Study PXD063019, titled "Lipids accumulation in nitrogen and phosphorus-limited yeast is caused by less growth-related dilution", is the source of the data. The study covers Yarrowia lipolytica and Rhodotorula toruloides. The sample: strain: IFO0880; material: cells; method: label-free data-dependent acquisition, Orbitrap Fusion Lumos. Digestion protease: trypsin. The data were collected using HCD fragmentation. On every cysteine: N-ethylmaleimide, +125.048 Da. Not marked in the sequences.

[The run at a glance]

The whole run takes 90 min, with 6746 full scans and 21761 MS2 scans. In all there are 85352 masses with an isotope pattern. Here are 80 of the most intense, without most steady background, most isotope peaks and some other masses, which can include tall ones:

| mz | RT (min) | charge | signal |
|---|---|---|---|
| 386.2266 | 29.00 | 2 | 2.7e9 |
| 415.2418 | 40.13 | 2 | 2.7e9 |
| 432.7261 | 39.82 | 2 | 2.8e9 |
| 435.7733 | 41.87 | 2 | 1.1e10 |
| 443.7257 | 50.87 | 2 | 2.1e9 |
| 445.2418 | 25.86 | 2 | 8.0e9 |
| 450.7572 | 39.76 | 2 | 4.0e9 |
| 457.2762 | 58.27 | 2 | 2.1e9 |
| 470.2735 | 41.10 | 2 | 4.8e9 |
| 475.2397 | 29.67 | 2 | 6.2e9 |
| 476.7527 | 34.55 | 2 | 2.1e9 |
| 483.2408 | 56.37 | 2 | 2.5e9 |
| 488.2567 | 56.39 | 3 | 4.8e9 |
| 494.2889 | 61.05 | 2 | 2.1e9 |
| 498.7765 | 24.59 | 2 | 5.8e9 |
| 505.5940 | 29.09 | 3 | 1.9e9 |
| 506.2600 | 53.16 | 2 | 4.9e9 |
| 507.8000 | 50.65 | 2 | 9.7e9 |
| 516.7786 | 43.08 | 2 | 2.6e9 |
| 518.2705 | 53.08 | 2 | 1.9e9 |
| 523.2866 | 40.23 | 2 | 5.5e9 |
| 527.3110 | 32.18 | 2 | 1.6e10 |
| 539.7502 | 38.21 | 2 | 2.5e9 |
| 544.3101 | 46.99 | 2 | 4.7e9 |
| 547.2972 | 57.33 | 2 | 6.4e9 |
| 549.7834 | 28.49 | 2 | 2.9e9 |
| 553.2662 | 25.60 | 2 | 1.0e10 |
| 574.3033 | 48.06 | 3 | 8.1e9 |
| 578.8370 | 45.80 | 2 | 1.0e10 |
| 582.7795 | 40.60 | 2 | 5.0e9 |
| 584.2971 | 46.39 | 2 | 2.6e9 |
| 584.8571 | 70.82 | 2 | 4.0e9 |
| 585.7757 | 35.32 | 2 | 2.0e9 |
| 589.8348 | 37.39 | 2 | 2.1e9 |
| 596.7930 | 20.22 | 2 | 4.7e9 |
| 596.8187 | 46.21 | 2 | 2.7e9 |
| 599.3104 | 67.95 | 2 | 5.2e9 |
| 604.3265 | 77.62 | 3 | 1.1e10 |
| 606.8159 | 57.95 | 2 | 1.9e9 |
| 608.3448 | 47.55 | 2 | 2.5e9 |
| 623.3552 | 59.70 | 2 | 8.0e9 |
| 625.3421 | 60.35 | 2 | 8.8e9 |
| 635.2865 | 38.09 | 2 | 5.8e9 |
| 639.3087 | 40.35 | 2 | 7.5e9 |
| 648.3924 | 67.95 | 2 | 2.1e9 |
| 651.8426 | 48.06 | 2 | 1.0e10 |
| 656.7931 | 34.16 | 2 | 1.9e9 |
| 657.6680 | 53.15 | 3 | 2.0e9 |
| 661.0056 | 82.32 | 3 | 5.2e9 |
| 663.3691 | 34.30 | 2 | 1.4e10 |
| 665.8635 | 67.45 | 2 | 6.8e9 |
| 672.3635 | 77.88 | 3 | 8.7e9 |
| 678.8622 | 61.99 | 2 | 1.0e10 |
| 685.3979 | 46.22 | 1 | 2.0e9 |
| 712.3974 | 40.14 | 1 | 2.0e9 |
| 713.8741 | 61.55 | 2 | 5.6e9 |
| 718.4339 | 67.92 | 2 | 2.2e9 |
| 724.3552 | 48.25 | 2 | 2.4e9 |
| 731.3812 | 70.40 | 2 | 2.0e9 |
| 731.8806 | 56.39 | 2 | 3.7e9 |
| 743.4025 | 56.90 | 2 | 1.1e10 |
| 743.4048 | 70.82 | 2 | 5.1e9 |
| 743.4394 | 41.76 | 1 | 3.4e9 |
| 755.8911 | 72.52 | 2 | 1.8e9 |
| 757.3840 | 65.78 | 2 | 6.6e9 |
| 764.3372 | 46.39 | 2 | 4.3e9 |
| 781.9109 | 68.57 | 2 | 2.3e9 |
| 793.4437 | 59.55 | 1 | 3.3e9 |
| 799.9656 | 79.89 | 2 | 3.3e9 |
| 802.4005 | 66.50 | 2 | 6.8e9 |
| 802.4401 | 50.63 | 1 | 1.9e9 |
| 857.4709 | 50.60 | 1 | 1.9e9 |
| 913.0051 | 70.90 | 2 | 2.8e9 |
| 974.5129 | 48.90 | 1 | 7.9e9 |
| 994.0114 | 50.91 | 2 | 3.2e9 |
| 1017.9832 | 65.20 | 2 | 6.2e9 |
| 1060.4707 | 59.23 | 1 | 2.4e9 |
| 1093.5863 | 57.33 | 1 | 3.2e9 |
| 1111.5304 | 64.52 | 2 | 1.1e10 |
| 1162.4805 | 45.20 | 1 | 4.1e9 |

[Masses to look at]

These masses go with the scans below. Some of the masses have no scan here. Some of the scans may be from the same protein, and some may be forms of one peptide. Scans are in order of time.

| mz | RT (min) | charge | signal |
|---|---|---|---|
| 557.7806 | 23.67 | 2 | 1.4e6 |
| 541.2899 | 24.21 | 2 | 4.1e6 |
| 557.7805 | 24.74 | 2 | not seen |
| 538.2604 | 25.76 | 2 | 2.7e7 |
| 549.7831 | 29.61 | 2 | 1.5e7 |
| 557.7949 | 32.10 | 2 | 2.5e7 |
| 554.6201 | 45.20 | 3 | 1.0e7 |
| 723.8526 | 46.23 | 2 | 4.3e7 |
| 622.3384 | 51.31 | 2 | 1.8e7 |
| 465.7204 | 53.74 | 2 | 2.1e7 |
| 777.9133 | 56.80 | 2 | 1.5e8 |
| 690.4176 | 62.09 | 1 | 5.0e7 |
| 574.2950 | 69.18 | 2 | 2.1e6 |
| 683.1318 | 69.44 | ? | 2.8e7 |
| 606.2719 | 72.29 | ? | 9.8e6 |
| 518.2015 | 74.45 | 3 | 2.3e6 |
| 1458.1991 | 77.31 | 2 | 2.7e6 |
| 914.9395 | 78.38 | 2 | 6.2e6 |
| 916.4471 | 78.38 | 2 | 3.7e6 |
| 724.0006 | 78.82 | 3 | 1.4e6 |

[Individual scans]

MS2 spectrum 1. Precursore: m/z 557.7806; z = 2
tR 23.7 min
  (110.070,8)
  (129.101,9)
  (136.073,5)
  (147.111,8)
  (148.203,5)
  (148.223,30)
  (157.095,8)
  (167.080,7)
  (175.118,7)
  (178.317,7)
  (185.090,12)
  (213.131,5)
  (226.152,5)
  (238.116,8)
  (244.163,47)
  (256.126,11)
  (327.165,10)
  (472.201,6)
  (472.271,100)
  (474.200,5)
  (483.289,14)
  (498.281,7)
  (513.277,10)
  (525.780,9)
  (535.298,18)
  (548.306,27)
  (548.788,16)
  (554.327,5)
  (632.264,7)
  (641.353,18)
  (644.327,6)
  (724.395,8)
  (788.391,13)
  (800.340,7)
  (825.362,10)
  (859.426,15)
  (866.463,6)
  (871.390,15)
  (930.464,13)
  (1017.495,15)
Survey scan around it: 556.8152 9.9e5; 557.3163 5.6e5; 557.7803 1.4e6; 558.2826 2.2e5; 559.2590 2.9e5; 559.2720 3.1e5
Fragment assignments: 147.111 y1 +K; 244.163 y2 +P; 483.289 y5 +PAA; 554.327 y6 +A; 641.353 y7 +S; 788.391 y8 +M[+15.9949]; 859.426 y9 +A; 930.464 y10 +A; 1017.495 y11 +S; 185.090 b2 +PS; 256.126 b3 +A; 327.165 b4 +A; 474.200 b5 +M[+15.9949]; 632.264 b7 +SA; 800.340 b9 +PA; 871.390 b10 +A; 129.101 y1-H2O; 226.152 y2-H2O; 724.395 y8-CH4SO; 866.463 y10-CH4SO; 167.080 b2-H2O; 238.116 b3-H2O; 157.095 a2; 525.780 parent-CH4SO^2
Top candidate: PSAAM[+15.9949]SAPAAPK, 0.99
From: Elongation factor 3 (RHTO0S_07e00760g, A0A061AZA9)

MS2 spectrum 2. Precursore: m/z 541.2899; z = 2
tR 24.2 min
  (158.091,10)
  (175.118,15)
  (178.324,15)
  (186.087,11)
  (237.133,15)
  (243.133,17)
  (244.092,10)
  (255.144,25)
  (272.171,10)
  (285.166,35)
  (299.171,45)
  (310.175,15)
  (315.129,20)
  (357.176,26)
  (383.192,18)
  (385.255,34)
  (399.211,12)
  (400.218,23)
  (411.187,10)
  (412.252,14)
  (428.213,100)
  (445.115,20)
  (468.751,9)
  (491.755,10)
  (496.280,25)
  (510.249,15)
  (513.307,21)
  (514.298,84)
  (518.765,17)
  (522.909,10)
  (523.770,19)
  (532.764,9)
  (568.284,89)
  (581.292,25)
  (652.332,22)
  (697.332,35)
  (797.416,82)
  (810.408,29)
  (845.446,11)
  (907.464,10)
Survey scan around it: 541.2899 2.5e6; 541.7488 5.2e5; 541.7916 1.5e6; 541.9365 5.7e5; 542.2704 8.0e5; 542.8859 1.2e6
Fragment assignments: 175.118 y1 +R; 272.171 y2 +P; 385.255 y3 +L; 514.298 y4 +E; 797.416 y7 +PAD; 399.211 y7^2; 285.166 b3 +GAR; 568.284 b6 +PAD; 697.332 b7 +E; 810.408 b8 +L; 907.464 b9 +P; 158.091 y1-NH3; 255.144 y2-NH3; 468.751 y8-NH3^2; 243.133 int EL
Top candidate: GARPADELPR, 0.99
From: Uncharacterized protein (AAT19DRAFT_10610, A0A2S9ZZ83)

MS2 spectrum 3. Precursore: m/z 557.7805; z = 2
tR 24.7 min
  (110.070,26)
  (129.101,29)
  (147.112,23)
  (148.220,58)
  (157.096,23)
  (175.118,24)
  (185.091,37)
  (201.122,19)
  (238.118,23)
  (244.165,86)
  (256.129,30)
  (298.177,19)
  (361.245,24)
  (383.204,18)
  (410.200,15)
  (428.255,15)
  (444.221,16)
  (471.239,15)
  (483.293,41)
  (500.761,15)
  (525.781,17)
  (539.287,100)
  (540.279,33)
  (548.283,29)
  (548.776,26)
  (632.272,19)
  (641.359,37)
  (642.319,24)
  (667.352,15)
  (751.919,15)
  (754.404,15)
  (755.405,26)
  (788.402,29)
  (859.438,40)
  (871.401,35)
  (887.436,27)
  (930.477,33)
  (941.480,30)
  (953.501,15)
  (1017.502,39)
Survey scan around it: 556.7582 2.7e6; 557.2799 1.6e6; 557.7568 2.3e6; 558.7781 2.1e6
The same precursor as scan 1. Shared peaks include that scan's y1, y2, y5, y7, y8, y9, y10 and y11.
Fragment assignments: 147.112 y1 +K; 244.165 y2 +P; 483.293 y5 +PAA; 641.359 y7 +SA; 788.402 y8 +M[+15.9949]; 859.438 y9 +A; 930.477 y10 +A; 1017.502 y11 +S; 185.091 b2 +PS; 256.129 b3 +A; 632.272 b7; 871.401 b10 +PAA; 129.101 y1-H2O; 298.177 y3-NH3; 953.501 y11-CH4SO; 238.118 b3-H2O; 157.096 a2; 525.781 parent-CH4SO^2; 548.776 parent-H2O^2
Top candidate: PSAAM[+15.9949]SAPAAPK, 0.99
From: Elongation factor 3 (RHTO0S_07e00760g, A0A061AZA9)

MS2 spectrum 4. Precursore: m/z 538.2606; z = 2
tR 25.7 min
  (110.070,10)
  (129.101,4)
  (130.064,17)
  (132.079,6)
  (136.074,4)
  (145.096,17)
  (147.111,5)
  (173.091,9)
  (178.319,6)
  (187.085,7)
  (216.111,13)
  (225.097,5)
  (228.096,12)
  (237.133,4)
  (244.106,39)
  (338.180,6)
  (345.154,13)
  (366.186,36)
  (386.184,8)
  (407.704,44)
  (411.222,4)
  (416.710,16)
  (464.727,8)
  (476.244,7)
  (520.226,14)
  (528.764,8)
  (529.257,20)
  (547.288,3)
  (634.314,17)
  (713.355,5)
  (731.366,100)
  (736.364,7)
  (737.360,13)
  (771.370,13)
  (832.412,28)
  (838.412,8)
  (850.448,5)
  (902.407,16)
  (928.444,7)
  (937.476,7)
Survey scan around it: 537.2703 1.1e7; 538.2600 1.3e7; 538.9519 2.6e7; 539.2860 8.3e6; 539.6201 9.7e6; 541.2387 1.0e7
Fragment assignments: 147.111 y1 +K; 476.244 y5; 634.314 y7 +SA; 731.366 y8 +P; 366.186 y8^2; 832.412 y9 +T; 416.710 y9^2; 244.106 b2 +GW; 345.154 b3 +T; 129.101 y1-H2O; 713.355 y8-H2O; 407.704 y9-H2O^2; 216.111 a2; 529.257 parent-H2O^2
Top candidate: GWTPSANGGTK, 0.99
From: Proteophosphoglycan ppg4 (AAT19DRAFT_11230, A0A2S9ZXL9)

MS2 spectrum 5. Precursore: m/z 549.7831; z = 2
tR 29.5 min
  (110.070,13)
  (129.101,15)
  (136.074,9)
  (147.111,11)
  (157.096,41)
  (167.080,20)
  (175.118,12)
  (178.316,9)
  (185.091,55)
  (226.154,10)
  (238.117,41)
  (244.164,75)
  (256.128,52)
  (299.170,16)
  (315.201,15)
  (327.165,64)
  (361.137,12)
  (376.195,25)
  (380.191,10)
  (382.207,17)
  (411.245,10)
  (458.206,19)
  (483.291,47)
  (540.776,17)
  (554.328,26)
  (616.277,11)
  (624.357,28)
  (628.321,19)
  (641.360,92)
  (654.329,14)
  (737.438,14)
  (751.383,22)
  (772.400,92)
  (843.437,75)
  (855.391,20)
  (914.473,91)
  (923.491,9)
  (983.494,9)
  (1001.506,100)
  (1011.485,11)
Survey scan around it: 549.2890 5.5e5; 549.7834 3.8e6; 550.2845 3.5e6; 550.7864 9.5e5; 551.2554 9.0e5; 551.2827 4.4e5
Against scan 3, the neutral mass is about 15.99 Da lighter. Recurring here: that scan's b2, b3, y1, y2, y5 and y7. Shifted by that mass: that scan's b7 to 616.277, y8 to 772.400, y9 to 843.437, y10 to 914.473, y11 to 1001.506.
Fragment assignments: 147.111 y1 +K; 244.164 y2 +P; 315.201 y3 +A; 483.291 y5 +PA; 554.328 y6 +A; 641.360 y7 +S; 772.400 y8 +M; 843.437 y9 +A; 914.473 y10 +A; 1001.506 y11 +S; 185.091 b2 +PS; 256.128 b3 +A; 327.165 b4 +A; 458.206 b5 +M; 616.277 b7 +SA; 129.101 y1-H2O; 226.154 y2-H2O; 983.494 y11-H2O; 167.080 b2-H2O; 238.117 b3-H2O; 157.096 a2; 299.170 a4; 540.776 parent-H2O^2
Top candidate: PSAAMSAPAAPK, 0.99
From: Elongation factor 3 (RHTO0S_07e00760g, A0A061AZA9)

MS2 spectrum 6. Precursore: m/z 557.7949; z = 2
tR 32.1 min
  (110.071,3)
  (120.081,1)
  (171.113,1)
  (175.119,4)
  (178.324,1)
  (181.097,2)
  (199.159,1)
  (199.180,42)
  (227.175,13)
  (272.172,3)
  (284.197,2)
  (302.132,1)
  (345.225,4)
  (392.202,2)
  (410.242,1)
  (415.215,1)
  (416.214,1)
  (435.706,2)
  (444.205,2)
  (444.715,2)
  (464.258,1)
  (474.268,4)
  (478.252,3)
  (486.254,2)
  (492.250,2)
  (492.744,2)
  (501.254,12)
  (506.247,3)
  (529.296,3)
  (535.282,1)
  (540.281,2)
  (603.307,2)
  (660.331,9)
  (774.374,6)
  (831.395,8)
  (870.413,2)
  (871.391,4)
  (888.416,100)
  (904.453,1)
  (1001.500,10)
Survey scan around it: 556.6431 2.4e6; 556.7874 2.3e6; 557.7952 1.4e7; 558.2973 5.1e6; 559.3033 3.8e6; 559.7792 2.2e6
Fragment assignments: 175.119 y1 +R; 345.225 y3 +AV; 474.268 y4 +E; 603.307 y5 +E; 660.331 y6 +G; 774.374 y7 +N; 831.395 y8 +G; 888.416 y9 +G; 444.715 y9^2; 1001.500 y10 +L; 501.254 y10^2; 227.175 b2 +LL; 284.197 b3 +G; 870.413 y9-H2O; 871.391 y9-NH3; 435.706 y9-H2O^2; 492.250 y10-H2O^2; 492.744 y10-NH3^2; 199.180 a2; 171.113 int LG
Top candidate: LLGGNGEEAVR, 0.99
From: Fe2OG dioxygenase domain-containing protein (FGENESH: predicted gene_1.689, A0A0K3C7M7)

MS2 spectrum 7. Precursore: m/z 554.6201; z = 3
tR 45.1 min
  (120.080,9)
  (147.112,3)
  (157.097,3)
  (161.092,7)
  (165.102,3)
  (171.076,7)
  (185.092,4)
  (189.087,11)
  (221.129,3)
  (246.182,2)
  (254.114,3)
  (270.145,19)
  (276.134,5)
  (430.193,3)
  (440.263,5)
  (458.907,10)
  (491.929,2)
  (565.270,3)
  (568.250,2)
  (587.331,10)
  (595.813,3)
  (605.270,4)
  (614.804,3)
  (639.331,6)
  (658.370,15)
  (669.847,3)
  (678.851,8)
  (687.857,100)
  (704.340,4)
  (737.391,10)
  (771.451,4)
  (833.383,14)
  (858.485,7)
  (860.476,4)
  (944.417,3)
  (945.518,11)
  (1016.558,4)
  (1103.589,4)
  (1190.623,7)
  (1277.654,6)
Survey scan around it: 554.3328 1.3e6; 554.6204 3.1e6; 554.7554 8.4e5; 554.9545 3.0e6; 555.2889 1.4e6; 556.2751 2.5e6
Fragment assignments: 147.112 y1 +K; 246.182 y2 +V; 440.263 y4 +GH; 587.331 y5 +F; 658.370 y6 +A; 771.451 y7 +L; 858.485 y8 +S; 945.518 y9 +S; 1016.558 y10 +A; 1103.589 y11 +S; 1190.623 y12 +S; 595.813 y12^2; 1277.654 y13 +S; 639.331 y13^2; 687.857 y14^2 +P; 458.907 y14^3; 737.391 y15^2 +V; 491.929 y15^3; 189.087 b2 +TS; 678.851 y14-H2O^2; 171.076 b2-H2O; 270.145 b3-H2O; 161.092 a2; 157.097 int PS-CO; 185.092 int PS; 276.134 int AFG; 430.193 int PSSSA; 120.080 Imm-F
Top candidate: TSVPSSSASSLAFGHVK, 0.99
From: Proteophosphoglycan ppg4 (AAT19DRAFT_11230, A0A2S9ZXL9)

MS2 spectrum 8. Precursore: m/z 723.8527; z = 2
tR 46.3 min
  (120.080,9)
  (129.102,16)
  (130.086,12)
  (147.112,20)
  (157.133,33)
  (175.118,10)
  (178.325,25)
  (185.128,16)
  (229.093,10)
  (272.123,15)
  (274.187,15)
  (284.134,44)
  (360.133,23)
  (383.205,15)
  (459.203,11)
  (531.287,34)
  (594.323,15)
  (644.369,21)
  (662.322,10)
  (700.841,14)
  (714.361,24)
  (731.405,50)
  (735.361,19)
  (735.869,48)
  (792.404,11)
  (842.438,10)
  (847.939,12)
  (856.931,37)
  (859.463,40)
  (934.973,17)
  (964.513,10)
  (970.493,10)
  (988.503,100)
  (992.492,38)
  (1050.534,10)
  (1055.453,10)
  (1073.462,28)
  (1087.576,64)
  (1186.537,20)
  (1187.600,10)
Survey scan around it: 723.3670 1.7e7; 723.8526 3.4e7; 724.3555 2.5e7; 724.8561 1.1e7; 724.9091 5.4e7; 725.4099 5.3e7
Fragment assignments: 175.118 y1 +R; 274.187 y2 +V; 531.287 y5 +GAE; 644.369 y6 +L; 731.405 y7 +S; 859.463 y8 +Q; 988.503 y9 +E; 1087.576 y10 +V; 229.093 b4; 360.133 b5 +M; 459.203 b6 +V; 842.438 y8-NH3; 970.493 y9-H2O
Top candidate: GGGGMVEQSLGAEVR, 0.99
From: BY PROTMAP: gi|472586515|gb|EMS24034.1| spindle pole body component Alp6 [Rhodosporidium toruloides NP11] gi|647397918|emb|CDR41343.1| RHTO0S06e00936g1_1 [Rhodosporidium toruloides] (FGENESH: predicted gene_2.38, A0A0K3C825)

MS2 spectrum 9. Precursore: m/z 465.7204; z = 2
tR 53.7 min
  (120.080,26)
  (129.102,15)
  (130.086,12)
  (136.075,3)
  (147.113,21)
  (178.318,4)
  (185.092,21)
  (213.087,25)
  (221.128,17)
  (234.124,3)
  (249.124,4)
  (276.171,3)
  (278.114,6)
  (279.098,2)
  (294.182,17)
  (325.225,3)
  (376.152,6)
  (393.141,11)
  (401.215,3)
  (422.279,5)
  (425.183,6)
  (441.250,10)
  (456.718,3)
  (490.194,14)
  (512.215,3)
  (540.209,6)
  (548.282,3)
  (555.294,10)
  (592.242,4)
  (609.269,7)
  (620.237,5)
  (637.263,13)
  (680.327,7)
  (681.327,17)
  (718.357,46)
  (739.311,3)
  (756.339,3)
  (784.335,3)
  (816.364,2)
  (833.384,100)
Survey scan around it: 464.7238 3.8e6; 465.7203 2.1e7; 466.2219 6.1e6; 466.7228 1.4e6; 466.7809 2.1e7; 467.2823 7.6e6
Fragment assignments: 147.113 y1 +K; 294.182 y2 +F; 441.250 y3 +F; 555.294 y4 +N; 718.357 y5 +Y; 833.384 y6 +D; 213.087 b2 +PD; 376.152 b3 +Y; 490.194 b4 +N; 637.263 b5 +F; 784.335 b6 +F; 129.102 y1-H2O; 130.086 y1-NH3; 276.171 y2-H2O; 816.364 y6-NH3; 620.237 b5-NH3; 185.092 a2; 609.269 a5; 756.339 a6; 456.718 parent-H2O^2; 278.114 int YN; 279.098 int DY; 393.141 int DYN; 425.183 int YNF; 540.209 int DYNF; 120.080 Imm-F; 136.075 Imm-Y
Top candidate: PDYNFFK, 0.99
From: Uncharacterized protein (FGENESH: predicted gene_9.432, A0A0K3CL95)

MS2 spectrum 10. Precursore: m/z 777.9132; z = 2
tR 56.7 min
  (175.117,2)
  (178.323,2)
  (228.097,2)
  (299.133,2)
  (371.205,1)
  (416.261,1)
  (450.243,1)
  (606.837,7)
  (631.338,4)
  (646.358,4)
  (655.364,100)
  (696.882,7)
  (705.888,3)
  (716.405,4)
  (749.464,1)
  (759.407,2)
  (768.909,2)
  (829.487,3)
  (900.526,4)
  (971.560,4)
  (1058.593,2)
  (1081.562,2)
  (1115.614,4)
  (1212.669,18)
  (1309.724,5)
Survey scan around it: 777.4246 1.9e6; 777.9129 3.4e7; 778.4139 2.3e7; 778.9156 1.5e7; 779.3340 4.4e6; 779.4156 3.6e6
Fragment assignments: 175.117 y1 +R; 416.261 y3 +LQ; 716.405 y6 +SNV; 829.487 y7 +L; 900.526 y8 +A; 971.560 y9 +A; 1058.593 y10 +S; 1115.614 y11 +G; 1212.669 y12 +P; 606.837 y12^2; 1309.724 y13 +P; 655.364 y13^2; 705.888 y14^2 +T; 646.358 y13-H2O^2; 696.882 y14-H2O^2; 228.097 b3-H2O; 768.909 parent-H2O^2
Top candidate: GSTPPGSAALSNVLQR, 0.99
From: BY PROTMAP: gi|472586515|gb|EMS24034.1| spindle pole body component Alp6 [Rhodosporidium toruloides NP11] gi|647397918|emb|CDR41343.1| RHTO0S06e00936g1_1 [Rhodosporidium toruloides] (FGENESH: predicted gene_2.38, A0A0K3C825)

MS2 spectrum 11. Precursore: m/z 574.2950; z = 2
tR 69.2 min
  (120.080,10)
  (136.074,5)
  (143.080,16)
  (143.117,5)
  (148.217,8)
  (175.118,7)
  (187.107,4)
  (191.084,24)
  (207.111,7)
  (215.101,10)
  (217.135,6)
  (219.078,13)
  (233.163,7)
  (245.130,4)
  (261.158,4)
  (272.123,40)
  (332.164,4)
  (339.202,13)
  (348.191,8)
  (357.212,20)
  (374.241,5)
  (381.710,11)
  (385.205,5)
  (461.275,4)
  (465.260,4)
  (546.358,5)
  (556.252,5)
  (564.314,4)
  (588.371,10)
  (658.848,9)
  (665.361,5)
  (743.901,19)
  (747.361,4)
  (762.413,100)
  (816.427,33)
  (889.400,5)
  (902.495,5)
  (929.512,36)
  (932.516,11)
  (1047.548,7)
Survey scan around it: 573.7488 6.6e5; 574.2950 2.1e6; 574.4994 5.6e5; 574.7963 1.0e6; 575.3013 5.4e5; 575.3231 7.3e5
Fragment assignments: 374.241 y4; 588.371 y6 +TL; 816.427 y7 +C; 929.512 y8 +L; 465.260 y8^2; 219.078 b2 +SM; 332.164 b3 +L; 357.212 y4-NH3; 191.084 a2
Top candidate: SMLCTLGGLK, 0.90
From: Uncharacterized protein (FGENESH: predicted gene_9.432, A0A0K3CL95)
Probable second peptide in the scan: VDGLPTFLER (2+), giving 175.118 y1; 215.101 b2; 272.123 b3; 385.205 b4; 564.314 y4; 665.361 y5; 762.413 y6; 932.516 y8; 1047.548 y9

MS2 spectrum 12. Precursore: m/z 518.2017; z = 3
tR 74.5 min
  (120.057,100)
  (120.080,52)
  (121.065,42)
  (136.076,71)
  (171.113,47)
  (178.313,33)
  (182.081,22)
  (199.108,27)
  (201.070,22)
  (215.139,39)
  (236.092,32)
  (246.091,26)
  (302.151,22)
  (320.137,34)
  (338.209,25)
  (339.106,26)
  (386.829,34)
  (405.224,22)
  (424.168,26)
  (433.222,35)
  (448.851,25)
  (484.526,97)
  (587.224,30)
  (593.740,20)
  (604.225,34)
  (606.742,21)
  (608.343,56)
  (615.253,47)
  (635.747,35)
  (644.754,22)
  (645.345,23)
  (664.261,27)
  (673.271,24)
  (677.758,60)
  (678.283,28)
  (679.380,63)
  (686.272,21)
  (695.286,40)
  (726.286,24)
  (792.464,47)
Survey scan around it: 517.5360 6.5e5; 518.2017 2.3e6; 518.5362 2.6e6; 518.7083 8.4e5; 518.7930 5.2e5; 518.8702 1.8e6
Fragment assignments: nothing assigned
Top candidate: unknown

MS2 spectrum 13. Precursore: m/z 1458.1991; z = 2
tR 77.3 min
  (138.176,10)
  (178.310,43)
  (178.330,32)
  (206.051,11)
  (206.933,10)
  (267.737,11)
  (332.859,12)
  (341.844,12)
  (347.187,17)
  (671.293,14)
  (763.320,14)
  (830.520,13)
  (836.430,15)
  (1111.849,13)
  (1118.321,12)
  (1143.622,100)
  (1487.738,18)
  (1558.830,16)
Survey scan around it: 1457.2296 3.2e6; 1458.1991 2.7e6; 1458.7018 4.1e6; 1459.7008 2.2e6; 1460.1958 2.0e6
Fragment assignments: 347.187 y3 +AEK; 836.430 y8; 1143.622 y11 +PPI; 1487.738 y14 +NET; 763.320 b7
Top candidate: M[+15.9949]QLSATDYGNFLANETPPISTSTIAEK, 0.60; or another sequence or form, 0.40
From: V-type proton ATPase subunit (Rt10032_c14g5365, A0A511KLU2), if the peptide is right

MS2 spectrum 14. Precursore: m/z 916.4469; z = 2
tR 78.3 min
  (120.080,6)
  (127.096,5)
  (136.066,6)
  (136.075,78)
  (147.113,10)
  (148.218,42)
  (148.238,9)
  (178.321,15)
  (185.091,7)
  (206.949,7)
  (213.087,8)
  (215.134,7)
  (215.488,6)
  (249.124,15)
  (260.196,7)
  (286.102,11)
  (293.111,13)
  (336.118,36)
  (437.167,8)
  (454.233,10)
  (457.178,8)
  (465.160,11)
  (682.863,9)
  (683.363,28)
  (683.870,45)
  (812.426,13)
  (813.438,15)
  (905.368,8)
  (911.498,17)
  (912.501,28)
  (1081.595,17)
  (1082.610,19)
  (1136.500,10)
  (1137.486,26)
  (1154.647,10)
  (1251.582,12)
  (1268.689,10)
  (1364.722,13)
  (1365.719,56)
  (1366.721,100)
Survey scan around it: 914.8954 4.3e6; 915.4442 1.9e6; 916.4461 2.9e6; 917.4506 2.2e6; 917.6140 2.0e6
Fragment assignments: 147.113 y1 +K; 260.196 y2 +L; 812.426 y6; 911.498 y7 +V; 1081.595 y9 +GI; 1364.722 y12 +PDA; 682.863 y12^2; 336.118 b3 +DGY; 465.160 b4 +E; 437.167 a4; 120.080 Imm-F; 136.075 Imm-Y; 683.363 y12^2 iso1; 683.870 y12^2 iso2; 912.501 y7 iso1; 1365.719 y12 iso1; 1366.721 y12 iso2
Top candidate: DGYEPDAGIVNFYQLK as its M+3 isotope, 0.90
From: Fe2OG dioxygenase domain-containing protein (FGENESH: predicted gene_1.689, A0A0K3C7M7)

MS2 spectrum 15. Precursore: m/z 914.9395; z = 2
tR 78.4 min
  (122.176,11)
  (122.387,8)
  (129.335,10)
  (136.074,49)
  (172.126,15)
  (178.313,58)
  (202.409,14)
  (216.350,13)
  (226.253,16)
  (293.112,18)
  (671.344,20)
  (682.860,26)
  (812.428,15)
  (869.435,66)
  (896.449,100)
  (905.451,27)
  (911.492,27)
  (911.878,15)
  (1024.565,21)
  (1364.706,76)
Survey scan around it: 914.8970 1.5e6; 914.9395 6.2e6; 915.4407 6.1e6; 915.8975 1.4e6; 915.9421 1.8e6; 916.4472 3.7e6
Fragment assignments: 812.428 y6; 911.492 y7 +V; 1024.565 y8 +I; 1364.706 y12; 682.860 y12^2; 136.074 Imm-Y
Top candidate: DGYEPDAGIVNFYQLK, 0.90
From: Fe2OG dioxygenase domain-containing protein (FGENESH: predicted gene_1.689, A0A0K3C7M7)

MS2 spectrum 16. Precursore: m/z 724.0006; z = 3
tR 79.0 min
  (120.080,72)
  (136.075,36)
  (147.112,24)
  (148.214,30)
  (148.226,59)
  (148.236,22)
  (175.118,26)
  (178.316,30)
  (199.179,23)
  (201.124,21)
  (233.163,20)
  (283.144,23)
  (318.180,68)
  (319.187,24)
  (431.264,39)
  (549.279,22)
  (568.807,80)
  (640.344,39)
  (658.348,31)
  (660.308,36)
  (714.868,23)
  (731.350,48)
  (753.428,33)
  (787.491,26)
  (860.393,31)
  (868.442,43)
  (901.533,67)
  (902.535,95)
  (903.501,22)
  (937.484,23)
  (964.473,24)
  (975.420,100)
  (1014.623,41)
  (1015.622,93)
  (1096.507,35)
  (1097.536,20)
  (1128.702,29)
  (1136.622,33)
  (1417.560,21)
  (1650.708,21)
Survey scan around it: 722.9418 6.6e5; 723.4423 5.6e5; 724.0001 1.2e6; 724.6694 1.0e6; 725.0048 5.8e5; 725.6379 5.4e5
Fragment assignments: 175.118 y1 +R; 660.308 y5; 731.350 y6 +A; 860.393 y7 +E; 975.420 y8 +D; 1417.560 y11 +DCV; 640.344 b6; 753.428 b7 +I; 868.442 b8 +D; 1096.507 b9 +C
Top candidate: RLPDSAIDCVDEACSAVR, 0.99
From: RHTO0S01e10836g1_1 (RHTO0S_01e10836g, A0A061AKZ3)

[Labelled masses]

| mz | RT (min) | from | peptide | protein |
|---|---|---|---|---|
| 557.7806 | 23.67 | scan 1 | PSAAM[+15.9949]SAPAAPK | Elongation factor 3 (A0A061AZA9) |
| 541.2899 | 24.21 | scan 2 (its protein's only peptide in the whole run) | GARPADELPR | Uncharacterized protein (A0A2S9ZZ83) (rests on one peptide) |
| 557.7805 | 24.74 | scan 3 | PSAAM[+15.9949]SAPAAPK | Elongation factor 3 (A0A061AZA9) |
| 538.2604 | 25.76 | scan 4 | GWTPSANGGTK | Proteophosphoglycan ppg4 (A0A2S9ZXL9) |
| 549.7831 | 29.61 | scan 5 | PSAAMSAPAAPK | Elongation factor 3 (A0A061AZA9) |
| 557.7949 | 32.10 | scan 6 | LLGGNGEEAVR | Fe2OG dioxygenase domain-containing protein (A0A0K3C7M7) |
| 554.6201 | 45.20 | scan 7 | TSVPSSSASSLAFGHVK | Proteophosphoglycan ppg4 (A0A2S9ZXL9) |
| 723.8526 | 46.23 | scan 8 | GGGGMVEQSLGAEVR | BY PROTMAP: gi|472586515|gb|EMS24034.1| spindle pole body component Alp6 [Rhodosporidium toruloides NP11] gi|647397918|emb|CDR41343.1| RHTO0S06e00936g1_1 [Rhodosporidium toruloides] (A0A0K3C825) |
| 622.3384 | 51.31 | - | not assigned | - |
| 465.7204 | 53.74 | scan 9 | PDYNFFK | Uncharacterized protein (A0A0K3CL95) |
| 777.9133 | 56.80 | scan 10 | GSTPPGSAALSNVLQR | BY PROTMAP: gi|472586515|gb|EMS24034.1| spindle pole body component Alp6 [Rhodosporidium toruloides NP11] gi|647397918|emb|CDR41343.1| RHTO0S06e00936g1_1 [Rhodosporidium toruloides] (A0A0K3C825) |
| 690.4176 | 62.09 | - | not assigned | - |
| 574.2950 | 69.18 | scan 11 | SMLCTLGGLK | Uncharacterized protein (A0A0K3CL95) |
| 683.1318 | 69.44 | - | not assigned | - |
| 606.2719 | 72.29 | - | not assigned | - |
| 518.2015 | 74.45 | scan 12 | not assigned | - |
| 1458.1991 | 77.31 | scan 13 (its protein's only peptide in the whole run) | M[+15.9949]QLSATDYGNFLANETPPISTSTIAEK (uncertain) | V-type proton ATPase subunit (A0A511KLU2), if the peptide is right (rests on one peptide) |
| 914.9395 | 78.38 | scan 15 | DGYEPDAGIVNFYQLK | Fe2OG dioxygenase domain-containing protein (A0A0K3C7M7) |
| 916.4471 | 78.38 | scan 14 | DGYEPDAGIVNFYQLK as its M+3 isotope | Fe2OG dioxygenase domain-containing protein (A0A0K3C7M7) |
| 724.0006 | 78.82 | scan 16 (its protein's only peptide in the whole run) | RLPDSAIDCVDEACSAVR | RHTO0S01e10836g1_1 (A0A061AKZ3) (rests on one peptide) |

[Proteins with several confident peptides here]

- Scans 4 and 7: 2 peptides of Proteophosphoglycan ppg4 (AAT19DRAFT_11230, A0A2S9ZXL9). These scans cover residues 105-115 and 392-408 of its 724 residues.
- Scans 6, 14 and 15: 2 peptides of Fe2OG dioxygenase domain-containing protein (FGENESH: predicted gene_1.689, A0A0K3C7M7). These scans cover residues 155-165 and 292-307 of its 418 residues.
- Scans 8 and 10: 2 peptides of BY PROTMAP: gi|472586515|gb|EMS24034.1| spindle pole body component Alp6 [Rhodosporidium toruloides NP11] gi|647397918|emb|CDR41343.1| RHTO0S06e00936g1_1 [Rhodosporidium toruloides] (FGENESH: predicted gene_2.38, A0A0K3C825). These scans cover residues 200-214 and 501-516 of its 786 residues.
- Scans 9 and 11: 2 peptides of Uncharacterized protein (FGENESH: predicted gene_9.432, A0A0K3CL95). These scans cover residues 382-391 and 883-889 of its 1384 residues.